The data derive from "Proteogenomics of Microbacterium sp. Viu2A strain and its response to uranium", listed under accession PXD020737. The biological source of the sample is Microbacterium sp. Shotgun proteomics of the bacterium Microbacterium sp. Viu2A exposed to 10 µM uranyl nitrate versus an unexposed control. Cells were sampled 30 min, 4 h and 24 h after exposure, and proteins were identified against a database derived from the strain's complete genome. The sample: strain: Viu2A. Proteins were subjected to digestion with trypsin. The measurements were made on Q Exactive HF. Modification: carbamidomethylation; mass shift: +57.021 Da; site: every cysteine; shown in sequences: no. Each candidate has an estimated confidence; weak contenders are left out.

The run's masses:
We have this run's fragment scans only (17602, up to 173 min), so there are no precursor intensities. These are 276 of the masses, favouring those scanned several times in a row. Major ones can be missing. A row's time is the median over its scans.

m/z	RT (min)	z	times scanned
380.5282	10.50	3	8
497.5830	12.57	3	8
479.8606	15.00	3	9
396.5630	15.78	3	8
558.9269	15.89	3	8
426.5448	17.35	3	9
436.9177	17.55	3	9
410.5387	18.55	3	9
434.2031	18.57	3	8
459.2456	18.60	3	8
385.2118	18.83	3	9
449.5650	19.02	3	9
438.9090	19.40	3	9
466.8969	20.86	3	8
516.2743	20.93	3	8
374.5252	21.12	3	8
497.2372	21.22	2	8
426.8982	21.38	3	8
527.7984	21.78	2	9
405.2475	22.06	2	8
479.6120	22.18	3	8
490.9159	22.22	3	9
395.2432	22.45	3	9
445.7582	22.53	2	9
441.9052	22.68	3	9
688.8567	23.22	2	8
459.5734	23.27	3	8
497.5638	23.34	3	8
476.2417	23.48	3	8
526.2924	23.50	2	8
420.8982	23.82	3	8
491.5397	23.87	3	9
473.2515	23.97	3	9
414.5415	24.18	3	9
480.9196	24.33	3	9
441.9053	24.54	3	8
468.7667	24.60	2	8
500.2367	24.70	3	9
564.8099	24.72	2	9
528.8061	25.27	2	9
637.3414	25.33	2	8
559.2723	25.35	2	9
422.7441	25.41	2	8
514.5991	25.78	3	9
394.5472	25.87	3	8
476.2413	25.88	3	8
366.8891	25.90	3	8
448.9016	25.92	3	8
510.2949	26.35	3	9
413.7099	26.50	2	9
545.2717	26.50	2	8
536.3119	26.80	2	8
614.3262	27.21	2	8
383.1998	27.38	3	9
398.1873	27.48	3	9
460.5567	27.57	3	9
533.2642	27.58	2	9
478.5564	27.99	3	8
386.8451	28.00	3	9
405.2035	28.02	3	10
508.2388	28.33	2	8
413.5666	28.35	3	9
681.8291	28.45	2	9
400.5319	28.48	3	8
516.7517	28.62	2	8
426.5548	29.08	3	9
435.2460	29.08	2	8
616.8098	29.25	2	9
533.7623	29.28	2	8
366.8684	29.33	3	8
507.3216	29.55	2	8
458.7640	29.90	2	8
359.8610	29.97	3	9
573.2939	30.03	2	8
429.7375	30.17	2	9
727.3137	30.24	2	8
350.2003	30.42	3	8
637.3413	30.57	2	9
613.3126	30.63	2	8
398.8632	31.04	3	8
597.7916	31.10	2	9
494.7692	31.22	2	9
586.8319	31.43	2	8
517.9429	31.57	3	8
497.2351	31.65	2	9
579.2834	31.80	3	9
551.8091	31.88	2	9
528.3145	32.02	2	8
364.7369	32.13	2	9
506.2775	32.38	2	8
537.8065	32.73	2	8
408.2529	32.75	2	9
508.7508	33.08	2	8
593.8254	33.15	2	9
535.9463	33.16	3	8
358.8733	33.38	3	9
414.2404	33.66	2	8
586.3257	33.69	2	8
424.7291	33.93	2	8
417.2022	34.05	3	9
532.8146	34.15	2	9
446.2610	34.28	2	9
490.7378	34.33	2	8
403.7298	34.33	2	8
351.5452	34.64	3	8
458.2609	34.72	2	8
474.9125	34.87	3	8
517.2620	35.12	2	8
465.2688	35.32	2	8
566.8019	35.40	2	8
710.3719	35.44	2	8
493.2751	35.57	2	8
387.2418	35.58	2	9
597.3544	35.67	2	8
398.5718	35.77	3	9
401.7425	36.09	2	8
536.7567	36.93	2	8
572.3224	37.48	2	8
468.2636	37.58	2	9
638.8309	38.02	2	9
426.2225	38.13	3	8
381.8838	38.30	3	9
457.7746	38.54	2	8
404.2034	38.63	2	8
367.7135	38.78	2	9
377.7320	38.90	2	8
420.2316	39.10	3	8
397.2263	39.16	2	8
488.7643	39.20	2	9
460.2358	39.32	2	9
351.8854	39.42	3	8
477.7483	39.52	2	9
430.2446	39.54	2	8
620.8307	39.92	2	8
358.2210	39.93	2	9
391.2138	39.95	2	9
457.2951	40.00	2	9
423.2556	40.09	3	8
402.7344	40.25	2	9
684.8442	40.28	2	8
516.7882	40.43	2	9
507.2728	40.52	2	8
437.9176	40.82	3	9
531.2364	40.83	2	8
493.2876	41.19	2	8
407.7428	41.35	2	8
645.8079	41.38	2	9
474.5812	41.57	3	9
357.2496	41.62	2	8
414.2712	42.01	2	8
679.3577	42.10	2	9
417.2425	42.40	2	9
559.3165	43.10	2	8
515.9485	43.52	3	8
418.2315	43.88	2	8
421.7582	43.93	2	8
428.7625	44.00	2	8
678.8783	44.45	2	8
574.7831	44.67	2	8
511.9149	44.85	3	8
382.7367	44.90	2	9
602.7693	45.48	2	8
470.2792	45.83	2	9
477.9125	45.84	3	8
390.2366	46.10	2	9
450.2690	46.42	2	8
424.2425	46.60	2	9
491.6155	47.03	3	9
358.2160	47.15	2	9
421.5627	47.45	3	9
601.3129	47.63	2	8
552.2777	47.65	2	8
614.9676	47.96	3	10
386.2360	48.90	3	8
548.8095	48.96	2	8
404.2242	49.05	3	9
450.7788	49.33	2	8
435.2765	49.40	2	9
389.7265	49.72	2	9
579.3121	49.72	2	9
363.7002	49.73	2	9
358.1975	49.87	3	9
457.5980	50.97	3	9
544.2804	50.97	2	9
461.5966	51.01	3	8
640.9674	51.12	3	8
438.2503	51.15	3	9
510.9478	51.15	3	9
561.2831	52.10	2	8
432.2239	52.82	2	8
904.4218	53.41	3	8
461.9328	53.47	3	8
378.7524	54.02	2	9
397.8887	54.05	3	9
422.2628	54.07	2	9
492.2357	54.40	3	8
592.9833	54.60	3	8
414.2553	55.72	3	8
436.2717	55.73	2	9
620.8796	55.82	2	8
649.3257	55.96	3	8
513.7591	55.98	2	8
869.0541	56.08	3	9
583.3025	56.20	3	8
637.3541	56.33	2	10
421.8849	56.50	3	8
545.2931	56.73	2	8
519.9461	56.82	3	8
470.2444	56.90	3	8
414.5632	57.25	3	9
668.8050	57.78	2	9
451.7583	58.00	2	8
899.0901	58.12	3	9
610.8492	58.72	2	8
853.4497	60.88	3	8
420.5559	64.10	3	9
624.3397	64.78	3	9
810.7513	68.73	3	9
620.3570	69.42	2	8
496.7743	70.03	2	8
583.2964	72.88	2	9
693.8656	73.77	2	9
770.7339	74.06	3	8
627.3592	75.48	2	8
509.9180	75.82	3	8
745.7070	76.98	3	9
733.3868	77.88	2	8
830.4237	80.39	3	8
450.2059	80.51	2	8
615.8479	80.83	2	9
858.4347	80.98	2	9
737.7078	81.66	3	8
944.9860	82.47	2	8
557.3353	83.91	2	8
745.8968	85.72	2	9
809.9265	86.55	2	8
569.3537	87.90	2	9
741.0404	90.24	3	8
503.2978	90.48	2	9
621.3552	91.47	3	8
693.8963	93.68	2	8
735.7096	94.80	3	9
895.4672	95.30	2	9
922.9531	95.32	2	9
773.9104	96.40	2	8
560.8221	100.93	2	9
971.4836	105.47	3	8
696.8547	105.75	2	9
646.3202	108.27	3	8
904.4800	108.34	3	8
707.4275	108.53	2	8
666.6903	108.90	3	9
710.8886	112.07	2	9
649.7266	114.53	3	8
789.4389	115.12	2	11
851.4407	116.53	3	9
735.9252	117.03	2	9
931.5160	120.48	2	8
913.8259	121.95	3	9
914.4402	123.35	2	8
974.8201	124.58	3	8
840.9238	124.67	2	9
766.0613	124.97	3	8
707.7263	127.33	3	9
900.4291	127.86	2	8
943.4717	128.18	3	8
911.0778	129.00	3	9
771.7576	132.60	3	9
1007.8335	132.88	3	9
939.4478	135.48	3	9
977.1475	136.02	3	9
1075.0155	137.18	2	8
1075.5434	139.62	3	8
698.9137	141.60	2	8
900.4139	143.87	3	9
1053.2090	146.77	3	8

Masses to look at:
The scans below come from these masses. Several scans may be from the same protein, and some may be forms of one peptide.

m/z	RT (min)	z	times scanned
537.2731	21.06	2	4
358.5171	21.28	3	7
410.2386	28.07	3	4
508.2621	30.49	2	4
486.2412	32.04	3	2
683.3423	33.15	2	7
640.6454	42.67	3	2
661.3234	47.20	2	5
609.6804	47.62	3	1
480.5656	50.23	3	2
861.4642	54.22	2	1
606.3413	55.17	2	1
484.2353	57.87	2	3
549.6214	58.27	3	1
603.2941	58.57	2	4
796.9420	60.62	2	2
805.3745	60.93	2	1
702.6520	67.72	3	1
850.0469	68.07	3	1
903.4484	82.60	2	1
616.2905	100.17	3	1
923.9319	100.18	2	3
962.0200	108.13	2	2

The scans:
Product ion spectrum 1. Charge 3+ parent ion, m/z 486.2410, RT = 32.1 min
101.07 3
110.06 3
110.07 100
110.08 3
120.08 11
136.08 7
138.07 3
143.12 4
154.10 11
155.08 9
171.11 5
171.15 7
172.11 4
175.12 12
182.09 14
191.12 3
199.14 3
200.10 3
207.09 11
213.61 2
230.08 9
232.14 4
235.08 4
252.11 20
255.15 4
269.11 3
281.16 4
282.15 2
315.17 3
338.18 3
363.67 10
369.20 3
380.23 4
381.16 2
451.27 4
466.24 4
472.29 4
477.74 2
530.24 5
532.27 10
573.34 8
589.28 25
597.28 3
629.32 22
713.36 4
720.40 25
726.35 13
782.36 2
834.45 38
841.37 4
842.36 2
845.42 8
Leading candidate: QAVVAFDHGYHGR, probability 99%
Fragment annotation: 175.12: y1, 232.14: y2, 369.20: y3, 532.27: y4, 589.28: y5, 726.35: y6, 363.67: y6^2+, 841.37: y7, 530.24: y9^2+, 629.32: y11^2+, 200.10: b2, 182.09: b2-H2O, 281.16: b3-H2O, 282.15: b3-NH3, 380.23: b4-H2O, 451.27: b5-H2O, 713.36: b7-H2O, 101.07: a1, 172.11: a2, 143.12: internal-AV-CO, 171.11: internal-AV, 171.15: internal-VV-CO, 199.14: internal-VV, 110.07: Imm-H, 120.08: Imm-F, 136.08: Imm-Y
Further peaks fit a co-eluting peptide: HNFTSIPR (2+, m/z 486.26): 252.11: b2, 472.29: y4, 573.34: y5, 720.40: y6, 834.45: y7

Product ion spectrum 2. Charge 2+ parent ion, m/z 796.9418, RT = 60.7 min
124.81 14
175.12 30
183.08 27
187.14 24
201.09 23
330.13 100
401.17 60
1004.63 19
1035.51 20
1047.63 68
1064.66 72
Leading candidate: [+42.0106]-SAEAQPEVIVRPVR, probability 90%
Fragment annotation: 175.12: y1, 1064.66: y9, 201.09: b2, 330.13: b3, 401.17: b4, 1047.63: y9-NH3, 183.08: b2-H2O

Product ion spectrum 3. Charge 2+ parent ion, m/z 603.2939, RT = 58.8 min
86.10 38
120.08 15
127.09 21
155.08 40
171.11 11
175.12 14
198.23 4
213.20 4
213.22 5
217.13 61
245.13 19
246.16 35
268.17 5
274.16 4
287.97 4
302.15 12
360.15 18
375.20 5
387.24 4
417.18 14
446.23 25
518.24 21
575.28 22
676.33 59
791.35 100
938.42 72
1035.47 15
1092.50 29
Leading candidate: IGPFDTEAEAR, probability 99%
Fragment annotation: 175.12: y1, 246.16: y2, 375.20: y3, 446.23: y4, 575.28: y5, 676.33: y6, 791.35: y7, 938.42: y8, 1035.47: y9, 518.24: y9^2+, 1092.50: y10, 171.11: b2, 268.17: b3, 127.09: internal-GP-CO, 155.08: internal-GP, 217.13: internal-PF-CO, 245.13: internal-PF, 302.15: internal-GPF, 360.15: internal-PFD, 417.18: internal-GPFD, 86.10: Imm-L/I, 120.08: Imm-F

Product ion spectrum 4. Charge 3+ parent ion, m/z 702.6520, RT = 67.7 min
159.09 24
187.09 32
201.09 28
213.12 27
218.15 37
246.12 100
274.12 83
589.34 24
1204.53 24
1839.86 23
Leading candidate: SWAEEEAVEQGWDAKGDAK, probability 60%
Fragment annotation: 218.15: y2, 589.34: y6, 274.12: b2, 187.09: y4-NH3^2+, 246.12: a2, 201.09: internal-AE, 159.09: Imm-W

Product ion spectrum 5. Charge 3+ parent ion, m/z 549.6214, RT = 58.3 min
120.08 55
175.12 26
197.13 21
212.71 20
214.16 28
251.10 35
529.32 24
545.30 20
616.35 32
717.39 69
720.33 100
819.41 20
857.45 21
Leading candidate: YLRDGDPLTAEQLR, probability 90%
Fragment annotation: 175.12: y1, 545.30: y4, 616.35: y5, 717.39: y6, 720.33: b6

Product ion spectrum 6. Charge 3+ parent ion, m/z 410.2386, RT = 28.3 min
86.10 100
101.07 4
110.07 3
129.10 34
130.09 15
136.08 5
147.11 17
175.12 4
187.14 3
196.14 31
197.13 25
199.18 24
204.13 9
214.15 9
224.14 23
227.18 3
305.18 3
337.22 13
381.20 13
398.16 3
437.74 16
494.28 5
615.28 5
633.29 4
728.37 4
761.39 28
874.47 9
Leading candidate: QLIIGDRQTGK, probability 99%
Fragment annotation: 147.11: y1, 204.13: y2, 305.18: y3, 761.39: y7, 381.20: y7^2+, 874.47: y8, 437.74: y8^2+, 494.28: y9^2+, 129.10: y1-H2O, 130.09: y1-NH3, 224.14: b2-H2O, 337.22: b3-H2O, 101.07: a1, 214.15: a2, 199.18: internal-LI-CO, 227.18: internal-LI, 86.10: Imm-L/I

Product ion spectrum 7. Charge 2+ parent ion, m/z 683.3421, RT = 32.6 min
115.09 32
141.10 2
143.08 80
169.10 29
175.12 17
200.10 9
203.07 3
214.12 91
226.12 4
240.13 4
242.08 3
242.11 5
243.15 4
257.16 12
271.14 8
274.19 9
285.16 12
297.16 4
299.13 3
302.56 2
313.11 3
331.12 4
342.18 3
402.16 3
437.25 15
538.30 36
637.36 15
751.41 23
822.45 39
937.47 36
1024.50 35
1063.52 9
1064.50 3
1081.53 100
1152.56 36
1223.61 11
Leading candidate: none found

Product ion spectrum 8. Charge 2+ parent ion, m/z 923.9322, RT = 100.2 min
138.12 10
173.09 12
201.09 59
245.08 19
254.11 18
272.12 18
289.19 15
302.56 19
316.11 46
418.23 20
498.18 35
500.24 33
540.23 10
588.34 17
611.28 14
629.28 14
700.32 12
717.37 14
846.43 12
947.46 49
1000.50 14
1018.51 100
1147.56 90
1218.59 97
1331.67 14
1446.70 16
Leading candidate: EAAEDLAEATEEAVEAAK, probability 99%
Fragment annotation: 289.19: y3, 418.23: y4, 588.34: y6, 717.37: y7, 846.43: y8, 947.46: y9, 1018.51: y10, 1147.56: y11, 1218.59: y12, 1331.67: y13, 1446.70: y14, 201.09: b2, 272.12: b3, 629.28: b6, 700.32: b7, 1000.50: y10-H2O, 254.11: b3-H2O, 498.18: b5-H2O, 611.28: b6-H2O, 173.09: a2, 245.08: internal-ED, 316.11: internal-AED

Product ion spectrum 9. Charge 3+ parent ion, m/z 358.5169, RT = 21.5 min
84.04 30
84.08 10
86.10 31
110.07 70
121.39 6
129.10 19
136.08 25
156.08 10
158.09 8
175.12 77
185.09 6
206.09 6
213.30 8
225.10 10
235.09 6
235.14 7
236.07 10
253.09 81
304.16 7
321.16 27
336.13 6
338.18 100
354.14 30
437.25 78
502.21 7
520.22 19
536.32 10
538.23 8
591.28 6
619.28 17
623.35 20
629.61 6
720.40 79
Leading candidate: TDHPSVVYR, probability 99%
Fragment annotation: 175.12: y1, 338.18: y2, 437.25: y3, 536.32: y4, 623.35: y5, 720.40: y6, 354.14: b3, 538.23: b5, 158.09: y1-NH3, 321.16: y2-NH3, 336.13: b3-H2O, 520.22: b5-H2O, 619.28: b6-H2O, 185.09: internal-PS, 225.10: internal-DH-CO, 253.09: internal-DH, 110.07: Imm-H, 136.08: Imm-Y

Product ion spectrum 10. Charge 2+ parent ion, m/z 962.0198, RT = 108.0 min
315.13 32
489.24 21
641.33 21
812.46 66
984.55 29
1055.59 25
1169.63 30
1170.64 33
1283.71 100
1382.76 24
Leading candidate: DAQLNVLNAATPLLGEGAR, probability 90%
Fragment annotation: 489.24: y5, 812.46: y8, 984.55: y10, 1055.59: y11, 1169.63: y12, 315.13: b3, 641.33: b6, 1170.64: y12 isotope

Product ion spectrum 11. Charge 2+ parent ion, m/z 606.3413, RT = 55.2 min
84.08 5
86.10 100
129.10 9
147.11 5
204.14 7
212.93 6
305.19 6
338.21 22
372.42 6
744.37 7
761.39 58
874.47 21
Against scan 6, this peptide measures about 17.03 Da lighter. Recurring here: that scan's y1, y2, y3, y7 and y8.
Leading candidate: [-17.0265]-QLIIGDRQTGK, probability 99%
Fragment annotation: 147.11: y1, 204.14: y2, 305.19: y3, 761.39: y7, 874.47: y8, 338.21: b3, 129.10: y1-H2O, 744.37: y7-NH3, 84.08: Imm-K-NH3, 86.10: Imm-L/I

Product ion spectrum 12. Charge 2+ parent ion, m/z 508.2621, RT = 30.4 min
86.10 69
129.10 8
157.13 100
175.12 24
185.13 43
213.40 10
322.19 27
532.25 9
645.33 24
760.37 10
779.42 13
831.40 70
Leading candidate: AIADIQNDR, probability 99%
Fragment annotation: 175.12: y1, 532.25: y4, 645.33: y5, 760.37: y6, 831.40: y7, 185.13: b2, 157.13: a2, 86.10: Imm-L/I

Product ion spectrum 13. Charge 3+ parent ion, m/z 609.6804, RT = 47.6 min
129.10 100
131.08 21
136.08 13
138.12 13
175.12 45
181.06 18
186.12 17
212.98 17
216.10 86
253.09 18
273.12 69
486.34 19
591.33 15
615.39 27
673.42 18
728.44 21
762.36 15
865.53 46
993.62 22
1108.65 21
Leading candidate: SQGVPIHDKHIEVIVR, probability 99%
Fragment annotation: 175.12: y1, 486.34: y4, 615.39: y5, 865.53: y7, 993.62: y8, 1108.65: y9, 216.10: b2, 273.12: b3, 253.09: internal-HD

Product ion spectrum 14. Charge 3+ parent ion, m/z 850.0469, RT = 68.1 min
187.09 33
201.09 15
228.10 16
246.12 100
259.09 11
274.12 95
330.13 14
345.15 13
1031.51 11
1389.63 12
Leading candidate: SWAEEEAVEQGWDAKGDAKGQGAE, probability 60%
Fragment annotation: 1031.51: y11, 1389.63: y14, 274.12: b2, 345.15: b3, 201.09: y2-H2O, 246.12: a2, 259.09: internal-EE, 330.13: internal-AEE

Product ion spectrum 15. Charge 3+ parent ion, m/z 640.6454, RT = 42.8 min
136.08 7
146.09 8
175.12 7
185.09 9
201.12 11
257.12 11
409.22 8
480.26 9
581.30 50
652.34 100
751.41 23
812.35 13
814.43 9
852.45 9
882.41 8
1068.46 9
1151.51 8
Leading candidate: AGQPGREDAADTVATAYAR, probability 99%
Fragment annotation: 175.12: y1, 409.22: y3, 480.26: y4, 581.30: y5, 652.34: y6, 751.41: y7, 852.45: y8, 257.12: b3, 882.41: b9, 1068.46: b11, 1151.51: b12-H2O, 201.12: internal-TV, 136.08: Imm-Y

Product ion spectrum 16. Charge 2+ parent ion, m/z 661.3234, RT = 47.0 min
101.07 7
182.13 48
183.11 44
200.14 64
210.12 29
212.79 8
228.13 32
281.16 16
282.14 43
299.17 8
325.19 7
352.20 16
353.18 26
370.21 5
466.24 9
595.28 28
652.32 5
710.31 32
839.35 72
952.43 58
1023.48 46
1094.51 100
Leading candidate: QVAAIEDEYAGR, probability 99%
Fragment annotation: 466.24: y4, 595.28: y5, 710.31: y6, 839.35: y7, 952.43: y8, 1023.48: y9, 1094.51: y10, 228.13: b2, 299.17: b3, 370.21: b4, 210.12: b2-H2O, 281.16: b3-H2O, 282.14: b3-NH3, 352.20: b4-H2O, 353.18: b4-NH3, 101.07: a1, 200.14: a2, 652.32: precursor-H2O^2+

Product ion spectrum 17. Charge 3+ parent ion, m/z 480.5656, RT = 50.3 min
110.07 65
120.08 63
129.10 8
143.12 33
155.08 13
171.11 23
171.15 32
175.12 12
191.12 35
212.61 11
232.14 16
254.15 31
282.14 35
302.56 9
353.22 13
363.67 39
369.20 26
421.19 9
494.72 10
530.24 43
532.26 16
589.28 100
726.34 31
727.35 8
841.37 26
Compared with scan 1, the neutral mass is about 17.03 Da lighter. Shared peaks include scan 1's y2, y3, y4, y5, y6, y6^2+, y7 and y9^2+.
Leading candidate: [-17.0265]-QAVVAFDHGYHGR, probability 99%
Fragment annotation: 175.12: y1, 232.14: y2, 369.20: y3, 532.26: y4, 589.28: y5, 726.34: y6, 363.67: y6^2+, 841.37: y7, 421.19: y7^2+, 494.72: y8^2+, 530.24: y9^2+, 282.14: b3, 155.08: a2, 254.15: a3, 143.12: internal-AV-CO, 171.11: internal-AV, 110.07: Imm-H, 120.08: Imm-F

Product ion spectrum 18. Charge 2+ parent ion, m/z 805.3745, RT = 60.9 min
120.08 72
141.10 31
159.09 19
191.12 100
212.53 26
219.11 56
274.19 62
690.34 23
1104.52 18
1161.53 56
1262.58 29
Leading candidate: AFETGGDELTAEDVR, probability 90%
Fragment annotation: 274.19: y2, 690.34: y6, 1104.52: y10, 1161.53: y11, 1262.58: y12, 219.11: b2, 191.12: a2, 120.08: Imm-F

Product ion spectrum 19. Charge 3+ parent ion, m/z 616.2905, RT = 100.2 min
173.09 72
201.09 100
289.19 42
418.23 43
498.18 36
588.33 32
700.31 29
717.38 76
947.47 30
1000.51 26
The same neutral mass as scan 8, at another charge and at about the same time. The peaks in common include scan 8's b2, b7, y3, y4, y6, y7 and y9.
Leading candidate: EAAEDLAEATEEAVEAAK, probability 90%
Fragment annotation: 289.19: y3, 418.23: y4, 588.33: y6, 717.38: y7, 947.47: y9, 201.09: b2, 700.31: b7, 498.18: b5-H2O, 173.09: a2

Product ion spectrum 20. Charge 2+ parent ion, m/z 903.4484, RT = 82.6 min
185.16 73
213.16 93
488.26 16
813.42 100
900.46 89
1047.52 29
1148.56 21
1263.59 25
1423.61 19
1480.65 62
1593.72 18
Leading candidate: IVIGCDTFSPDINGAAR, probability 99%
Fragment annotation: 488.26: y5, 813.42: y8, 900.46: y9, 1047.52: y10, 1148.56: y11, 1263.59: y12, 1423.61: y13, 1480.65: y14, 1593.72: y15, 213.16: b2, 185.16: a2

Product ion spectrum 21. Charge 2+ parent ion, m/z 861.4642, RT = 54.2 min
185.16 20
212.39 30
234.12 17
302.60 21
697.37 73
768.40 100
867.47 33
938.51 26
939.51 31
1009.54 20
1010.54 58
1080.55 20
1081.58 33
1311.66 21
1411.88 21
Leading candidate: VLAGATEAAAVAPAPAGER, probability 90%
Fragment annotation: 697.37: y7, 768.40: y8, 867.47: y9, 938.51: y10, 1009.54: y11, 185.16: a2

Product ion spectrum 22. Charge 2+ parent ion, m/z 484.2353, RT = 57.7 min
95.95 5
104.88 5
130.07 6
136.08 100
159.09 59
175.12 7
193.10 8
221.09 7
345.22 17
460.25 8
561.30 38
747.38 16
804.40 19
Leading candidate: YGWTDVAR, probability 99%
Fragment annotation: 175.12: y1, 345.22: y3, 460.25: y4, 561.30: y5, 747.38: y6, 804.40: y7, 221.09: b2, 193.10: a2, 136.08: Imm-Y, 159.09: Imm-W

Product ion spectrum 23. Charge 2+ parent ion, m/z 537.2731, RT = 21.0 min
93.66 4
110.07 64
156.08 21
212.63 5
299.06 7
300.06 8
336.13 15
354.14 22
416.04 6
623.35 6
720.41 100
The same neutral mass as scan 9, in a different charge state. Shared peaks include that scan's b3, y5 and y6.
Leading candidate: TDHPSVVYR, probability 90%
Fragment annotation: 623.35: y5, 720.41: y6, 354.14: b3, 336.13: b3-H2O, 110.07: Imm-H

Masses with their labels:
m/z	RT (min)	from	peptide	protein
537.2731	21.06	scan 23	TDHPSVVYR	raiA
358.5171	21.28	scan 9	TDHPSVVYR	raiA
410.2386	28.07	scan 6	QLIIGDRQTGK	atpA
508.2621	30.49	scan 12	AIADIQNDR	ppc
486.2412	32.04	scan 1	QAVVAFDHGYHGR	gabT
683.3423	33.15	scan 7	unlabelled	-
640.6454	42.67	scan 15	AGQPGREDAADTVATAYAR	ppc
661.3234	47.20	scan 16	QVAAIEDEYAGR	trpS
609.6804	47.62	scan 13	SQGVPIHDKHIEVIVR	rpoC
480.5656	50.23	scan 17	[-17.0265]-QAVVAFDHGYHGR	gabT
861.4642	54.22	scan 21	VLAGATEAAAVAPAPAGER	dnaX
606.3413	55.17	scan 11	[-17.0265]-QLIIGDRQTGK	atpA
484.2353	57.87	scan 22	YGWTDVAR	Succinyl-diaminopimelate desuccinylase (A0A4Y4B8X1)
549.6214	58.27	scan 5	YLRDGDPLTAEQLR	DivIVA domain-containing protein (A0AAJ5V8V8)
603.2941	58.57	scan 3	IGPFDTEAEAR	SPOR domain-containing protein (A0ACD4BAZ1)
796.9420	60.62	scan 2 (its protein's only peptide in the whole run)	[+42.0106]-SAEAQPEVIVRPVR	GNAT family N-acetyltransferase (A0AAD3ZYN5) (rests on one peptide)
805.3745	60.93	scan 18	AFETGGDELTAEDVR	DivIVA domain-containing protein (A0AAJ5V8V8)
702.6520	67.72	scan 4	SWAEEEAVEQGWDAKGDAK (uncertain)	SPOR domain-containing protein (A0ACD4BAZ1), if the peptide is right
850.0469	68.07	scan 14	SWAEEEAVEQGWDAKGDAKGQGAE (uncertain)	SPOR domain-containing protein (A0ACD4BAZ1), if the peptide is right
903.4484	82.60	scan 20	IVIGCDTFSPDINGAAR	D-inositol 3-phosphate glycosyltransferase (A0AAD3X2S0)
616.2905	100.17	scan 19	EAAEDLAEATEEAVEAAK	Protoporphyrinogen oxidase (A0AAD3ZYL8)
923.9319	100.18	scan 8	EAAEDLAEATEEAVEAAK	Protoporphyrinogen oxidase (A0AAD3ZYL8)
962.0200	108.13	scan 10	DAQLNVLNAATPLLGEGAR	SDR family NAD(P)-dependent oxidoreductase (A0AAD4A0A2)

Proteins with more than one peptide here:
- Scans 5 and 18: 2 peptides of DivIVA domain-containing protein (PWF71_08850, A0AAJ5V8V8, Microbacterium maritypicum). These scans cover residues 42-56 and 148-161 of its 192 residues.
- Scans 12 and 15: 2 peptides of Phosphoenolpyruvate carboxylase (ppc, A0A4Y4BB56, Microbacterium maritypicum). These scans cover residues 123-141 and 465-473 of its 897 residues.